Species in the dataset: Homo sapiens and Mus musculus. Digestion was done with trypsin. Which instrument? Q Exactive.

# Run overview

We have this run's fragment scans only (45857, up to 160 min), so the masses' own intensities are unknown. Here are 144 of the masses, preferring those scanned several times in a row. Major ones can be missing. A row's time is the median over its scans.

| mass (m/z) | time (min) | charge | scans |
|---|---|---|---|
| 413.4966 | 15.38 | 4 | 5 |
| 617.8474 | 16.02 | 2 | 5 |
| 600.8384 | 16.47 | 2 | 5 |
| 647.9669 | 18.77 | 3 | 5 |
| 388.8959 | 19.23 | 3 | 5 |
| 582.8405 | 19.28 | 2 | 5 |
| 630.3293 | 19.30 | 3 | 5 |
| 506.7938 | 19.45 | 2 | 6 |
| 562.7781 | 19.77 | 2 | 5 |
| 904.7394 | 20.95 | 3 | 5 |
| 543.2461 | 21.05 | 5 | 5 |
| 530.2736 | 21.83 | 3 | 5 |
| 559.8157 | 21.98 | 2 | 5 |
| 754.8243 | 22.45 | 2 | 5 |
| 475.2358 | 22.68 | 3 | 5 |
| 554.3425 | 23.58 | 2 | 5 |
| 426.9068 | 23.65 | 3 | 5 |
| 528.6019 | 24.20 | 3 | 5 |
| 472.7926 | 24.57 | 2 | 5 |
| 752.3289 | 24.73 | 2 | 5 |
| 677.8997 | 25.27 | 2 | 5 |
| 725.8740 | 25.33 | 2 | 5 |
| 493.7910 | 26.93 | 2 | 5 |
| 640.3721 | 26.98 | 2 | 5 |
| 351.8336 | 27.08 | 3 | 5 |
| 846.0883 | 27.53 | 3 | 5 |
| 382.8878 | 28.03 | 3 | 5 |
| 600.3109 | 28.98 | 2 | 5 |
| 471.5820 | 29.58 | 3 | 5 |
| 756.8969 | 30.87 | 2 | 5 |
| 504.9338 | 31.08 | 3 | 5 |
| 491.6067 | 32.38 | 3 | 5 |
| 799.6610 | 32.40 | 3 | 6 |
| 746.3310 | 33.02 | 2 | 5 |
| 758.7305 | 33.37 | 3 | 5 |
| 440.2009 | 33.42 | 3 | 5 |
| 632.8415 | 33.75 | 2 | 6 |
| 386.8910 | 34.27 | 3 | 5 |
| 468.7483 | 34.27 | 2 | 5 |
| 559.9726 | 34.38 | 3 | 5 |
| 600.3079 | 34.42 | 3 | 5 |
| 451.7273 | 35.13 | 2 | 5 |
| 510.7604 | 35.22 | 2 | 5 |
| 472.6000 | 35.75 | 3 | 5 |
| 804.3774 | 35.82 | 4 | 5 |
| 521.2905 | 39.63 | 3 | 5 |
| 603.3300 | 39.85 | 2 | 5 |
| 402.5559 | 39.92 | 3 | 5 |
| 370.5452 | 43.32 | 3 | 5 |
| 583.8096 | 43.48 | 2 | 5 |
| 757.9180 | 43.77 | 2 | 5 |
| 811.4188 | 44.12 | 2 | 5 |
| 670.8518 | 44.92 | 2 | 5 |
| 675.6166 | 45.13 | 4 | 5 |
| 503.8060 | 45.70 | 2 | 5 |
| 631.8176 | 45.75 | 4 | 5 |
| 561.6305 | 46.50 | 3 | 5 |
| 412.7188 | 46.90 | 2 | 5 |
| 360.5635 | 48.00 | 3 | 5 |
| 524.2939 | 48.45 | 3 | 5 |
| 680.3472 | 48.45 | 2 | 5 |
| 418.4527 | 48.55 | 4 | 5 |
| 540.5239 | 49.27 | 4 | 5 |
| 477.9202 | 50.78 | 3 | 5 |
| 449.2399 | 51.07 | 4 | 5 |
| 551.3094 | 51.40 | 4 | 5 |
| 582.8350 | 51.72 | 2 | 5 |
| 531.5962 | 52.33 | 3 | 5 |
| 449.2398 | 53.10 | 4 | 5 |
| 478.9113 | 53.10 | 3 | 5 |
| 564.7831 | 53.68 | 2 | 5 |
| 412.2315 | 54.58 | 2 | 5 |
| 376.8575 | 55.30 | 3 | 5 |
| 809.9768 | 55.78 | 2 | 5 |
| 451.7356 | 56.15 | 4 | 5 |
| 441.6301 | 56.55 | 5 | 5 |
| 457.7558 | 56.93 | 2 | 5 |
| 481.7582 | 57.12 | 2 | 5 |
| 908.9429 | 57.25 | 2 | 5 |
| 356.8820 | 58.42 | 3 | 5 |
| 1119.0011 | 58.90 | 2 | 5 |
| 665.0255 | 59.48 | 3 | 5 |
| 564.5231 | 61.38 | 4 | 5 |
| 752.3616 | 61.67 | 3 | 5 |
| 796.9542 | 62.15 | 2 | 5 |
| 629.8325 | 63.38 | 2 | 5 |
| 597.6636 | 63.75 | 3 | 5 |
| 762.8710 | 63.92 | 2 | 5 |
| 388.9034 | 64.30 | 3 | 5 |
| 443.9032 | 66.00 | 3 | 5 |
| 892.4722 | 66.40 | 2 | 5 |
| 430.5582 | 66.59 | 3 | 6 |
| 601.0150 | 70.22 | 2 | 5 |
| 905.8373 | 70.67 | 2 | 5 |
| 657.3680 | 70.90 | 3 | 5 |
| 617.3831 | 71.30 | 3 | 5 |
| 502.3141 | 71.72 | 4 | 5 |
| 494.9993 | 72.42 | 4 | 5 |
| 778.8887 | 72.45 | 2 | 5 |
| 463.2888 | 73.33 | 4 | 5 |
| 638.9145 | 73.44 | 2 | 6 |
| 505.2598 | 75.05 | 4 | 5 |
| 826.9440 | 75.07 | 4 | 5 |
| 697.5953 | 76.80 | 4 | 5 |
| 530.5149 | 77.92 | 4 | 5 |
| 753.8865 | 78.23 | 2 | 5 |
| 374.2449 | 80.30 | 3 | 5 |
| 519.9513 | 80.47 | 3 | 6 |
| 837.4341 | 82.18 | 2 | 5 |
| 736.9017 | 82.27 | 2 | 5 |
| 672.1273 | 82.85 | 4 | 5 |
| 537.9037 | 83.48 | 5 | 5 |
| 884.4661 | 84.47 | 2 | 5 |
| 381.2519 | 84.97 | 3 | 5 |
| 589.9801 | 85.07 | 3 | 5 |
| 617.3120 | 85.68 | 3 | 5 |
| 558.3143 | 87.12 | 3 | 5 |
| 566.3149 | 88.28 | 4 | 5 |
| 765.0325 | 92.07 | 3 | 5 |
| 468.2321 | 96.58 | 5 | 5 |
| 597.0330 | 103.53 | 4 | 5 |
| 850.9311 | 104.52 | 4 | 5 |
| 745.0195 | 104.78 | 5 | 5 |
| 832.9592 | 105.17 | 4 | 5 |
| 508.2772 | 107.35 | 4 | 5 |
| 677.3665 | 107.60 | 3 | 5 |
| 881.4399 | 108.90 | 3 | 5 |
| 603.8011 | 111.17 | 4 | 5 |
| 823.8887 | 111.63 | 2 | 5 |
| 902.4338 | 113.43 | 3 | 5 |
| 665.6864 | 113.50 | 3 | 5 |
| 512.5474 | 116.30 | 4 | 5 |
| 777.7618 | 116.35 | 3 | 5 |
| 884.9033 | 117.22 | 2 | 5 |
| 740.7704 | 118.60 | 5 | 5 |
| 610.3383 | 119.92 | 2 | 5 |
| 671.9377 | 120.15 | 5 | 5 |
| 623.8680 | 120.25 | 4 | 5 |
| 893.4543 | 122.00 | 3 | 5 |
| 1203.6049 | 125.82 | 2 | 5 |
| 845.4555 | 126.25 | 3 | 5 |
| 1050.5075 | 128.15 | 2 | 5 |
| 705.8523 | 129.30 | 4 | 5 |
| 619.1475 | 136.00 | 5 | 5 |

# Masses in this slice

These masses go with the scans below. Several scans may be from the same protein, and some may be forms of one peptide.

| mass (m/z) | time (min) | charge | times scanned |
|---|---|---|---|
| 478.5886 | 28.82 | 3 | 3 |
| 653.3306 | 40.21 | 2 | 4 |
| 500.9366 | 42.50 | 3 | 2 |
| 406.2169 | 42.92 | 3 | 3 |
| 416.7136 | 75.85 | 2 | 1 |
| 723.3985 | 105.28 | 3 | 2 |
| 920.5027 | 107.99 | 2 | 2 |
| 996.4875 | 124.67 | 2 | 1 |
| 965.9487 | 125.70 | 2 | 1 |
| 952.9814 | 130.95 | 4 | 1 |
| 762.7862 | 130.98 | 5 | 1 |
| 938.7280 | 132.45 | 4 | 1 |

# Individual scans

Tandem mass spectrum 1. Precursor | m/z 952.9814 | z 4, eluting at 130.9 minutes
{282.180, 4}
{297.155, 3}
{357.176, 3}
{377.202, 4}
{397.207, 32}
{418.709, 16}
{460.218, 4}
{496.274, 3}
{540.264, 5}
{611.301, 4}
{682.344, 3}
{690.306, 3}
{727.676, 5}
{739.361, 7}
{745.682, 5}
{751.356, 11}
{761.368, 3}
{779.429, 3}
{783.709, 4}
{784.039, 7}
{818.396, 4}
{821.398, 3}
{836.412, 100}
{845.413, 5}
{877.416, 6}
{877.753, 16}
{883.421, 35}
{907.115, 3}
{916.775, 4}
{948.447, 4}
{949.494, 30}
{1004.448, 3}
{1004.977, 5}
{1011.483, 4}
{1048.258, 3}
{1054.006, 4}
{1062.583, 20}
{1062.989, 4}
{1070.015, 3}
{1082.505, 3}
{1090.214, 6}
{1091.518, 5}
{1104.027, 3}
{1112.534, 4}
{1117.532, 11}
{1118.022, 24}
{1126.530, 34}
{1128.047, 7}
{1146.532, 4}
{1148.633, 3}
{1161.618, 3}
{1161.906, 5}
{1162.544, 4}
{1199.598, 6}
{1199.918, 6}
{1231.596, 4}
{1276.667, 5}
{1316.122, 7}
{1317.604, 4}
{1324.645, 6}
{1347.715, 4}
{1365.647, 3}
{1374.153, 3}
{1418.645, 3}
Explained peaks: {"282.18": "internal-API", "297.16": "internal-PGAA", "357.18": "b3+", "377.20": "y3+", "397.21": "internal-PIAD", "418.71": "y8++", "460.22": "internal-PGAAY", "496.27": "internal-PIADV", "540.26": "y4+", "611.30": "y5+", "682.34": "y6+", "727.68": "b19+++", "739.36": "y7+", "751.36": "b20+++", "761.37": "b12++", "779.43": "y15++", "783.71": "b21+++", "784.04": "b21+++ 13C", "818.40": "y8-H2O+", "821.40": "b22+++", "836.41": "y8+", "883.42": "b24+++", "949.49": "y9+", "1004.45": "b8+", "1062.58": "y10+", "1082.51": "b19-NH3++", "1117.53": "b9+", "1118.02": "b20-NH3++", "1126.53": "b20++", "1199.60": "y24-H2O++", "1231.60": "b22++", "1276.67": "y12+", "1316.12": "b24-NH3++", "1347.72": "y13+", "1365.65": "b25-NH3++", "1374.15": "b25++"}
Shortlist:
1) QDLPKDC(cam)FIIYQGHHGDVGAPIADVILPGAAYTEK [very strong, 99%]

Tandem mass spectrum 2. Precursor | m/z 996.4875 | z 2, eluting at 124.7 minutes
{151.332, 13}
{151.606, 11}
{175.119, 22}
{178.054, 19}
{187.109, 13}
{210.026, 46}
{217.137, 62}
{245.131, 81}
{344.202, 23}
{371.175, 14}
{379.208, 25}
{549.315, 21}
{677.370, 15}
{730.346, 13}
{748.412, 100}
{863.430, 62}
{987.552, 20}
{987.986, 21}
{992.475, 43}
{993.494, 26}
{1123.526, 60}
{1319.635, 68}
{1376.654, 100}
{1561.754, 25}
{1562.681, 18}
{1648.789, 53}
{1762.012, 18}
Explained peaks: {"175.12": "y1+", "187.11": "internal-VS", "217.14": "a2+", "245.13": "b2+", "344.20": "b3+", "379.21": "y3+", "549.32": "y5+", "677.37": "y6+", "748.41": "y7+", "863.43": "y8+", "987.99": "precursor-NH3++", "992.48": "y9+", "1123.53": "y10+", "1319.64": "y12+", "1376.65": "y13+", "1561.75": "y15+", "1648.79": "y16+"}
Shortlist:
1) MLVSGQGPVMEN(deam)AQGLGFR [very strong, 99%]

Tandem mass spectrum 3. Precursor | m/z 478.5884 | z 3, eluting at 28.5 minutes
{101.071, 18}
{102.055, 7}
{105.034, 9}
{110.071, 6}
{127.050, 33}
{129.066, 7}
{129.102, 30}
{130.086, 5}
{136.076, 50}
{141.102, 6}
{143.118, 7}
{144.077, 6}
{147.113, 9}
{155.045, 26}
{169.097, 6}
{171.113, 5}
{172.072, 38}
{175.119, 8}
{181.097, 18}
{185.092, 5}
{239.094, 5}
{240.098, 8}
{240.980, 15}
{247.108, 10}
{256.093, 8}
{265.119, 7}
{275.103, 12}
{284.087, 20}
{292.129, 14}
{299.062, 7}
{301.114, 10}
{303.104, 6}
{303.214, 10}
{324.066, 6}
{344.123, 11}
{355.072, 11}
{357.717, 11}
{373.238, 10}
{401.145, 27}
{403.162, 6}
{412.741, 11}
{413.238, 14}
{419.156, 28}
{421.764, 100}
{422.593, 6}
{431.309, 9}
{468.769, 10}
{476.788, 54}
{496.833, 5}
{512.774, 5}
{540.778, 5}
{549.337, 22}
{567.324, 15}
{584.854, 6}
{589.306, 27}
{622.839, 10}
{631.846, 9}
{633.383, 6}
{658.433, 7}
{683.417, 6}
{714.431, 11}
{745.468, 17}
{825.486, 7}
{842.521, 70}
Explained peaks: {"101.07": "immonium Q", "102.06": "immonium E", "129.10": "y1-H2O+", "130.09": "y1-NH3+", "136.08": "immonium Y", "144.08": "a2+", "147.11": "y1+", "155.05": "b2-NH3+", "172.07": "b2+", "185.09": "internal-PS", "284.09": "b3-NH3+", "292.13": "internal-YQ", "301.11": "b3+", "303.21": "y2+", "373.24": "y6++", "421.76": "y7++", "431.31": "y3+", "476.79": "y8-H2O++", "567.32": "y9++", "622.84": "y10-H2O++", "631.85": "y10++", "658.43": "y5+", "745.47": "y6+", "842.52": "y7+"}
Shortlist:
1) GNEYQPSNIKRK [very strong, 99%]

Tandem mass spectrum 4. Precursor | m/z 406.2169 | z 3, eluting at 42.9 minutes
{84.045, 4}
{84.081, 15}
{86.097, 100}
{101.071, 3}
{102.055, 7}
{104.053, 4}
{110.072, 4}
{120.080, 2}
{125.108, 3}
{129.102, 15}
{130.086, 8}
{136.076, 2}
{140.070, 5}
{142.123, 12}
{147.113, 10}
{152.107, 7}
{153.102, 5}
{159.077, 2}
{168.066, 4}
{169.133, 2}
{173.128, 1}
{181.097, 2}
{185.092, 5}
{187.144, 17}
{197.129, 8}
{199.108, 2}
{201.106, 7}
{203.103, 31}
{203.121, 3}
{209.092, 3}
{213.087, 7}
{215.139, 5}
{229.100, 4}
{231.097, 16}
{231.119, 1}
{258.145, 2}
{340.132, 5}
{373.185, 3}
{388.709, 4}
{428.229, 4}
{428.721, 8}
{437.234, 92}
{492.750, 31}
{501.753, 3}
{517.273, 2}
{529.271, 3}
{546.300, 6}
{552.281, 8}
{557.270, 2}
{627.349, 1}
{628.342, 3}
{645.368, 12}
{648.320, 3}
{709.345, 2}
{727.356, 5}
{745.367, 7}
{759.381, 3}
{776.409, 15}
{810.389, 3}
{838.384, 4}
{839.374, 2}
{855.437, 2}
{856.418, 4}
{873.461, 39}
Explained peaks: {"84.05": "immonium E-H2O", "84.08": "immonium K-NH3", "86.10": "immonium L/I", "102.06": "immonium E", "104.05": "immonium M", "129.10": "y1-H2O+", "130.09": "y1-NH3+", "147.11": "y1+", "187.14": "a2+", "197.13": "b2-H2O+", "201.11": "internal-PM-CO", "203.10": "internal-TE-CO", "213.09": "internal-TE-H2O", "215.14": "b2+", "229.10": "internal-PM", "231.10": "internal-TE", "258.15": "y2-H2O+", "388.71": "y6++", "428.23": "y7-H2O++", "428.72": "y7-NH3++", "437.23": "y7++", "492.75": "y8-H2O++", "501.75": "y8++", "529.27": "y4-NH3+", "546.30": "y4+", "552.28": "y9++", "628.34": "y5-NH3+", "645.37": "y5+", "727.36": "internal-PMVRNE", "759.38": "y6-NH3+", "776.41": "y6+", "873.46": "y7+"}
Shortlist:
1) LTEPMVRNEK [very strong, 99%]

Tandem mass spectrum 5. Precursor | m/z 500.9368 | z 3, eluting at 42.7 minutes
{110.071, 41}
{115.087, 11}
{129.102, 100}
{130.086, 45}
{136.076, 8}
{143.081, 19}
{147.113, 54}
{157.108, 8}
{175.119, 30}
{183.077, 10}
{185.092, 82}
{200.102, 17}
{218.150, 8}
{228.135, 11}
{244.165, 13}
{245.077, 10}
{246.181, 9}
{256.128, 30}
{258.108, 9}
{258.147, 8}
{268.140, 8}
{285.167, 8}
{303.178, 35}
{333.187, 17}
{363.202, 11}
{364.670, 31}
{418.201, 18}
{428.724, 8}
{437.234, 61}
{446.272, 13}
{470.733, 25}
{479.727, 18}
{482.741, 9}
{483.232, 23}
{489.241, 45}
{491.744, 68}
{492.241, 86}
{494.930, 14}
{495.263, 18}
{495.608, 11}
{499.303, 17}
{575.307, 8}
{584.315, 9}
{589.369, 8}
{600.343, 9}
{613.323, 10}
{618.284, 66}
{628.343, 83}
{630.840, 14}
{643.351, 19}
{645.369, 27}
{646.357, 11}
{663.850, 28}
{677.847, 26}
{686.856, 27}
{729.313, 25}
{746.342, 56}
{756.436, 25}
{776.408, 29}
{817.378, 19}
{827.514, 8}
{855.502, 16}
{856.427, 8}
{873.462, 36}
Relative to scan 4, the neutral mass is about 284.16 Da heavier. Recurring here: that scan's y1+, y5+, y6+, y7+ and y7++. Shifted by that mass: scan 4's b2+ to 499.30 (b4+ here).
Explained peaks: {"129.10": "y1-H2O+", "130.09": "y1-NH3+", "147.11": "y1+", "258.15": "y2-H2O+", "268.14": "b2-NH3+", "285.17": "b2+", "363.20": "b6++", "428.72": "b7++", "437.23": "y7++", "494.93": "precursor-H2O+++", "495.26": "precursor-NH3+++", "499.30": "b4+", "600.34": "a5+", "613.32": "b10++", "628.34": "b5+", "645.37": "y5+", "677.85": "b11++", "776.41": "y6+", "856.43": "b7+", "873.46": "y7+"}
Shortlist:
1) QRLTEPMVRNEK [very strong, 99%]

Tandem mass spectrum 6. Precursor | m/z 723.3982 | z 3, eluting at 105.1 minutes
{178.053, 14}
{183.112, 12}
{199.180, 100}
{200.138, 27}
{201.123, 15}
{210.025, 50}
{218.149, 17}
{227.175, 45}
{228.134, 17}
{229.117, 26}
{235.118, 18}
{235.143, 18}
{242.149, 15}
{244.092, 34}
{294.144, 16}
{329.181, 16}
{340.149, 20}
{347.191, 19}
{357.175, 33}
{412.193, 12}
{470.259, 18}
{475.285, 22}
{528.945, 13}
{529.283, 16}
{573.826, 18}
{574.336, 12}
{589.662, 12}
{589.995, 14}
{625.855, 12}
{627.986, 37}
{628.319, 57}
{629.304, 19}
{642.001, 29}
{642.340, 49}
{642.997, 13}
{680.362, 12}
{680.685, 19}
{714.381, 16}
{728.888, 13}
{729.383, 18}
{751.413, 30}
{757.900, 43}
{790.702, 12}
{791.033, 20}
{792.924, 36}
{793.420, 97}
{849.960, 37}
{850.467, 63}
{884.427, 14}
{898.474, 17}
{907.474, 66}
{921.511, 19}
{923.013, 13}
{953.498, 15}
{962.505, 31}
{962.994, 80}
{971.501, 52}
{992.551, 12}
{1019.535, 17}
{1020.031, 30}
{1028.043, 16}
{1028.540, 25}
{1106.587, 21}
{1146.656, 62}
Explained peaks: {"199.18": "a2+", "200.14": "y2-H2O+", "201.12": "y2-NH3+", "218.15": "y2+", "227.18": "b2+", "228.13": "internal-QV", "229.12": "internal-DI", "235.12": "internal-HP", "242.15": "internal-LQ", "244.09": "internal-QD", "329.18": "y3-H2O+", "347.19": "y3+", "357.18": "internal-LQD", "470.26": "b4+", "475.29": "y4+", "573.83": "y10++", "714.38": "y13++", "757.90": "y14++", "793.42": "y15++", "849.96": "y16++", "850.47": "y16++ 13C", "898.47": "y17-H2O++", "907.47": "y17++", "962.51": "y18-H2O++", "962.99": "y18-NH3++", "971.50": "y18++", "1019.54": "y19-NH3++", "1020.03": "y19-NH3++ 13C", "1028.04": "y19++", "1028.54": "y19++ 13C", "1146.66": "y10+"}
Shortlist:
1) ILQDIASGSHPFSQVLKEAK [very strong, 99%]

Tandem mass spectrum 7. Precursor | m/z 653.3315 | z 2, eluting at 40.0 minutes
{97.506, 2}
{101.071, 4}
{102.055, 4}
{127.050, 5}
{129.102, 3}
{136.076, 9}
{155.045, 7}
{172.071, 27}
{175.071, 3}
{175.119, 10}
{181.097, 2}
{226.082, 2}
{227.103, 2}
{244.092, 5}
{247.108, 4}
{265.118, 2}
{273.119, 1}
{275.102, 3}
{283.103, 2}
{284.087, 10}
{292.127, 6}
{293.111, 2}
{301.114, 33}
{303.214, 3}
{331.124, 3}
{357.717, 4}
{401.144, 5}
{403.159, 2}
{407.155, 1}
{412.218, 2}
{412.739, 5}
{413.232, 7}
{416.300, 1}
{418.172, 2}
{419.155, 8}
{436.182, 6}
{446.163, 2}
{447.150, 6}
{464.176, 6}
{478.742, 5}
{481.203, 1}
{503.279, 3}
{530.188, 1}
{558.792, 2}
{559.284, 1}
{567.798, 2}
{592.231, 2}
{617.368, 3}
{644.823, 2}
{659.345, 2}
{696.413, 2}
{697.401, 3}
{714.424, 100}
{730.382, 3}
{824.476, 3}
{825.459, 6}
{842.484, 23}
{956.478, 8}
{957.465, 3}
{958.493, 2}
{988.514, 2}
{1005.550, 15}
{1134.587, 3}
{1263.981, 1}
Relative to scan 3, the neutral mass is about 128.09 Da lighter. The peaks in common include that scan's b2+ and b3+. Shifted by that mass, divided by the ion's charge: scan 3's y2+ to 175.12 (y1+ here), y3+ to 303.21 (y2+ here), y6+ to 617.37 (y5+ here), y7+ to 714.42 (y6+ here), y7++ to 357.72 (y6++ here).
Explained peaks: {"101.07": "immonium Q", "102.06": "immonium E", "136.08": "immonium Y", "155.05": "b2-NH3+", "172.07": "b2+", "175.12": "y1+", "226.08": "internal-NE-H2O", "244.09": "internal-NE", "265.12": "internal-EY-CO", "273.12": "a3+", "275.10": "internal-EY-H2O", "283.10": "b3-H2O+", "284.09": "b3-NH3+", "292.13": "internal-YQ", "293.11": "internal-EY", "301.11": "b3+", "303.21": "y2+", "357.72": "y6++", "407.16": "internal-NEY", "412.22": "internal-PSNI", "412.74": "y7-H2O++", "413.23": "y7-NH3++", "416.30": "y3+", "436.18": "a4+", "446.16": "b4-H2O+", "447.15": "b4-NH3+", "464.18": "b4+", "503.28": "y8++", "558.79": "y9-H2O++", "559.28": "y9-NH3++", "567.80": "y9++", "592.23": "b5+", "617.37": "y5+", "644.82": "precursor-NH3++", "696.41": "y6-H2O+", "697.40": "y6-NH3+", "714.42": "y6+", "824.48": "y7-H2O+", "825.46": "y7-NH3+", "842.48": "y7+", "988.51": "y8-NH3+", "1005.55": "y8+", "1134.59": "y9+"}
Shortlist:
1) GNEYQPSNIKR [very strong, 99%]

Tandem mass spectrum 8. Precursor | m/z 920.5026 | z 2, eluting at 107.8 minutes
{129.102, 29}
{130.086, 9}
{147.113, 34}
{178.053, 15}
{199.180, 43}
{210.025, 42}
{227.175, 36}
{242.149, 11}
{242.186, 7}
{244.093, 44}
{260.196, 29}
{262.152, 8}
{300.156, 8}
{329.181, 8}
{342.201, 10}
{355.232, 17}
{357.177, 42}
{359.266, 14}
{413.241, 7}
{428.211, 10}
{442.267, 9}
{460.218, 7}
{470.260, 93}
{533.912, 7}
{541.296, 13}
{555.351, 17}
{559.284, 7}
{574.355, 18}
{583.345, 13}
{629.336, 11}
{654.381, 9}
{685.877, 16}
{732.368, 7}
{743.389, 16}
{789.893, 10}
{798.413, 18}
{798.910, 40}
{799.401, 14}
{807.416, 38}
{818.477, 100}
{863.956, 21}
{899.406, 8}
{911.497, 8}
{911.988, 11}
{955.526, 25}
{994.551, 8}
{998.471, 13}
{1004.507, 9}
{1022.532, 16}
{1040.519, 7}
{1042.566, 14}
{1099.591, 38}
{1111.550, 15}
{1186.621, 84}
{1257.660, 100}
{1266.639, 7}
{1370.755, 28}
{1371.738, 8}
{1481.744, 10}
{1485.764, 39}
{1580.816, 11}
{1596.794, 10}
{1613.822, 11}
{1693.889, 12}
Compared with scan 6, the neutral mass is about 328.18 Da lighter. Recurring here: scan 6's b2+ and b4+. Shifted by that mass, divided by the ion's charge: that scan's y10+ to 818.48 (y7+ here), y15++ to 629.34 (y12++ here), y16++ to 685.88 (y13++ here), y17++ to 743.39 (y14++ here), y18++ to 807.42 (y15++ here).
Explained peaks: {"129.10": "y1-H2O+", "130.09": "y1-NH3+", "147.11": "y1+", "199.18": "a2+", "227.18": "b2+", "242.15": "internal-LQ", "242.19": "y2-H2O+", "244.09": "internal-QD", "260.20": "y2+", "300.16": "internal-DIA", "329.18": "internal-IASG", "355.23": "b3+", "357.18": "internal-LQD", "359.27": "y3+", "428.21": "internal-QDIA", "442.27": "a4+", "460.22": "internal-PFSQ", "470.26": "b4+", "541.30": "y10-H2O++", "555.35": "a5+", "559.28": "internal-PFSQV", "574.36": "y5+", "583.35": "b5+", "629.34": "y12++", "654.38": "b6+", "685.88": "y13++", "732.37": "b14-H2O++", "743.39": "y14++", "798.41": "y15-H2O++", "798.91": "y15-NH3++", "807.42": "y15++", "818.48": "y7+", "863.96": "y16++", "911.50": "precursor-H2O++", "911.99": "precursor-NH3++", "955.53": "y8+", "1004.51": "b10-H2O+", "1022.53": "b10+", "1042.57": "y9+", "1099.59": "y10+", "1186.62": "y11+", "1257.66": "y12+", "1266.64": "b12+", "1370.76": "y13+", "1481.74": "b14+", "1485.76": "y14+", "1580.82": "b15+", "1596.79": "y15-NH3+", "1613.82": "y15+", "1693.89": "b16+"}
Shortlist:
1) ILQDIASGSHPFSQVLK [very strong, 99%]

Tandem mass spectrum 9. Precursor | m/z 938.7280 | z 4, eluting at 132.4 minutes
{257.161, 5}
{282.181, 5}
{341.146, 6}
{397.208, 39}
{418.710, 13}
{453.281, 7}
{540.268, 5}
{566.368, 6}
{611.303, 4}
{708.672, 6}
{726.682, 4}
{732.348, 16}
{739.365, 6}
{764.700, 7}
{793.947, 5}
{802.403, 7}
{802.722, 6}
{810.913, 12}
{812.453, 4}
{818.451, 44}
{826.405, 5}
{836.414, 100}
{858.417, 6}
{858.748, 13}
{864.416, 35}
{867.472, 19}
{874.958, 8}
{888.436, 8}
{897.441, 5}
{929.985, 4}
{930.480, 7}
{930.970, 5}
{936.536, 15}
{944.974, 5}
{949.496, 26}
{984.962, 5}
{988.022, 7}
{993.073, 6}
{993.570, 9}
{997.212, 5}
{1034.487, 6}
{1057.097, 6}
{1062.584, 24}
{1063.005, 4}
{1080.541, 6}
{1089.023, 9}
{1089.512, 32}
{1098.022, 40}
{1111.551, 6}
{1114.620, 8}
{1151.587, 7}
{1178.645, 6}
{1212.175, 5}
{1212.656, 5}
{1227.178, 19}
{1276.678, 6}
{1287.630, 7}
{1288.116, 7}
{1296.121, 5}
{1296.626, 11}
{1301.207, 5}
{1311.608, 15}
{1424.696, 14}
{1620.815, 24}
Against scan 1, this peptide measures about 57.01 Da lighter. Recurring here: that scan's y4+, y5+, y7+, y8+, y8++, y9+, y10+ and y12+. Shifted by that mass, divided by the ion's charge: that scan's b19+++ to 708.67, b20++ to 1098.02, b20+++ to 732.35, b21+++ to 764.70, b22+++ to 802.40.
Explained peaks: {"282.18": "internal-API", "397.21": "internal-PIAD", "418.71": "y8++", "540.27": "y4+", "611.30": "y5+", "708.67": "b19+++", "732.35": "b20+++", "739.37": "y7+", "764.70": "b21+++", "802.40": "b22+++", "836.41": "y8+", "864.42": "b24+++", "897.44": "b25+++", "949.50": "y9+", "1062.58": "y10+", "1089.02": "b20-H2O++", "1089.51": "b20-NH3++", "1098.02": "b20++", "1276.68": "y12+", "1296.12": "b24++", "1296.63": "b24++ 13C"}
Shortlist:
1) QDLPKDCFIIYQGHHGDVGAPIADVILPGAAYTEK [strong, 90%]

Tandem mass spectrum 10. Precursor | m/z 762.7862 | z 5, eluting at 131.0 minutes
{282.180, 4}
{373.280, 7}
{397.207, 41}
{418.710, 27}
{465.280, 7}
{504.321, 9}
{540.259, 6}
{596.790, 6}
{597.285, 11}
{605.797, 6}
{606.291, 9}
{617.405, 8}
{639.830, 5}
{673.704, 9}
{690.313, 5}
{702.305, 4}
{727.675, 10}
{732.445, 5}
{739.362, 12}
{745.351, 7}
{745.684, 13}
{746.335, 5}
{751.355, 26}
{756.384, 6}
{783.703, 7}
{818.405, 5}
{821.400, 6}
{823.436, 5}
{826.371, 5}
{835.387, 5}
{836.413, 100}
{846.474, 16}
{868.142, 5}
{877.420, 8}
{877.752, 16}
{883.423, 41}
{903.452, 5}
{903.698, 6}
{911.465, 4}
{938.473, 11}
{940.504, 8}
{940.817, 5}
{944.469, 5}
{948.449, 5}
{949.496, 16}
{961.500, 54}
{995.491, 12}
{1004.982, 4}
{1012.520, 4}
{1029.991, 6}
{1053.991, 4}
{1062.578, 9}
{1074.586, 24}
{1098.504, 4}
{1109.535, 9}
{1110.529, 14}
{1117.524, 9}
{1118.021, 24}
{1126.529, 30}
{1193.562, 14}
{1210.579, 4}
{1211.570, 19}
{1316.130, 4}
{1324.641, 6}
Explained peaks: {"282.18": "internal-API", "397.21": "internal-PIAD", "418.71": "y8++", "540.26": "y4+", "727.68": "b19+++", "739.36": "y7+", "751.36": "b20+++", "783.70": "b21+++", "818.41": "y8-H2O+", "821.40": "b22+++", "836.41": "y8+", "883.42": "b24+++", "949.50": "y9+", "1053.99": "b18-NH3++", "1062.58": "y10+", "1117.52": "b9+", "1118.02": "b20-NH3++", "1126.53": "b20++", "1324.64": "b24++"}
Shortlist:
1) QDLPKDC(cam)FIIYQGHHGDVGAPIADVILPGAAYTEK via the M+1 peak [strong, 90%]

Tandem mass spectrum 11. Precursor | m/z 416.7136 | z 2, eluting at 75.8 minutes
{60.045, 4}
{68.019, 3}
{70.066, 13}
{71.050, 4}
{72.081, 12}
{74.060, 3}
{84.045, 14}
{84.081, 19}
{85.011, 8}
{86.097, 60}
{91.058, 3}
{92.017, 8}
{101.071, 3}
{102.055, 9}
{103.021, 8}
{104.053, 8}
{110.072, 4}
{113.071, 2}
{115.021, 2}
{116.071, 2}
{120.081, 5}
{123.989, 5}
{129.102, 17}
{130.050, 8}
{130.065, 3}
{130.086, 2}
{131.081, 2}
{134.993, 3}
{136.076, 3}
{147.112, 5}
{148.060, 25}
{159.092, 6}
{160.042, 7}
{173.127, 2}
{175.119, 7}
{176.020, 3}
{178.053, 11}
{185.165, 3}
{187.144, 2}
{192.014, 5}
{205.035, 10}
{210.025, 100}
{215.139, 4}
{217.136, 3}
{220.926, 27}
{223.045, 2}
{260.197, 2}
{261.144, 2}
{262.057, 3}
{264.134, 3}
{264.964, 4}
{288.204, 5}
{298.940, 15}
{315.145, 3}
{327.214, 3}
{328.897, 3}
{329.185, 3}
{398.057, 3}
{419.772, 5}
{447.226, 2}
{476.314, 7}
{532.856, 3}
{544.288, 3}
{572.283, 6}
Explained peaks: {"84.05": "immonium E-H2O", "84.08": "immonium K-NH3", "86.10": "immonium L/I", "102.06": "immonium E", "130.05": "y1-H2O+", "148.06": "y1+", "159.09": "immonium W", "261.14": "y2+", "544.29": "a5+", "572.28": "b5+"}
Shortlist:
1) KEGWALE [moderate, 80%]

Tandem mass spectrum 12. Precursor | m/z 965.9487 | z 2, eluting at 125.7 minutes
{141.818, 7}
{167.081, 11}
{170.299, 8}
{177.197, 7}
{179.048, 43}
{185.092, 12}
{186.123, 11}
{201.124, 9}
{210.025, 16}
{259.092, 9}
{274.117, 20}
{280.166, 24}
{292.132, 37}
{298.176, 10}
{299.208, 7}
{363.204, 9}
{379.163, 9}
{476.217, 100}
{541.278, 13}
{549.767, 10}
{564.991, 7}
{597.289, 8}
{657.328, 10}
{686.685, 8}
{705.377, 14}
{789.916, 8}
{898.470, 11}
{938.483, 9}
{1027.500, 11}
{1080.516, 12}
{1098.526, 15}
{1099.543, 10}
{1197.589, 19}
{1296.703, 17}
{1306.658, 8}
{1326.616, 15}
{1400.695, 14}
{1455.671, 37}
Explained peaks: {"167.08": "internal-PS-H2O", "179.05": "y1+", "185.09": "internal-PS", "201.12": "internal-VT", "259.09": "internal-EE", "280.17": "internal-PSI-H2O", "292.13": "y2+", "298.18": "internal-PSI", "299.21": "internal-VKA", "379.16": "y3+", "476.22": "y4+", "541.28": "b5+", "549.77": "b11++", "1027.50": "b10+", "1080.52": "b11-H2O+", "1098.53": "b11+", "1197.59": "b12+", "1326.62": "b13+", "1455.67": "b14+"}
Shortlist:
1) C(pyrocam)VKAVTEGAQAVEEPSIC(cam) [moderate, 70%]

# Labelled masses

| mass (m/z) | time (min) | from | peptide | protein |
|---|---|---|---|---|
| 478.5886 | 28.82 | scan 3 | GNEYQPSNIKRK | MRPL34 |
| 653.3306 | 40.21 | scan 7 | GNEYQPSNIKR | MRPL34 |
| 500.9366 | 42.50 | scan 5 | QRLTEPMVRNEK | NDUFS1 |
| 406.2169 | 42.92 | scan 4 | LTEPMVRNEK | NDUFS1 |
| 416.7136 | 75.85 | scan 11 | KEGWALE (uncertain) | HDHD5, if the peptide is right |
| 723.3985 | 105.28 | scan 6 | ILQDIASGSHPFSQVLKEAK | NDUFS1 |
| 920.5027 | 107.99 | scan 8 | ILQDIASGSHPFSQVLK | NDUFS1 |
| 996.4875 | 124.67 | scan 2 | MLVSGQGPVMEN(deam)AQGLGFR | HDHD5 |
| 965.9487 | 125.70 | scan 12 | C(pyrocam)VKAVTEGAQAVEEPSIC(cam) (uncertain) | NDUFS1, if the peptide is right |
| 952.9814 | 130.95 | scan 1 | QDLPKDC(cam)FIIYQGHHGDVGAPIADVILPGAAYTEK | NDUFS1 |
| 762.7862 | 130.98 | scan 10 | QDLPKDC(cam)FIIYQGHHGDVGAPIADVILPGAAYTEK via the M+1 peak | NDUFS1 |
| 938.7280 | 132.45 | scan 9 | QDLPKDCFIIYQGHHGDVGAPIADVILPGAAYTEK | NDUFS1 |

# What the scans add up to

- Scans 1, 4, 5, 6, 8, 9 and 10: 5 peptides of NADH-ubiquinone oxidoreductase 75 kDa subunit, mitochondrial (NDUFS1, P28331). These scans cover residues 300-311, 451-470 and 558-592 of its 727 residues. Scan 12 may belong here too.
- Scans 3 and 7: 2 peptides of Large ribosomal subunit protein bL34m (MRPL34, Q9BQ48). These scans cover residues 50-61 of its 92 residues.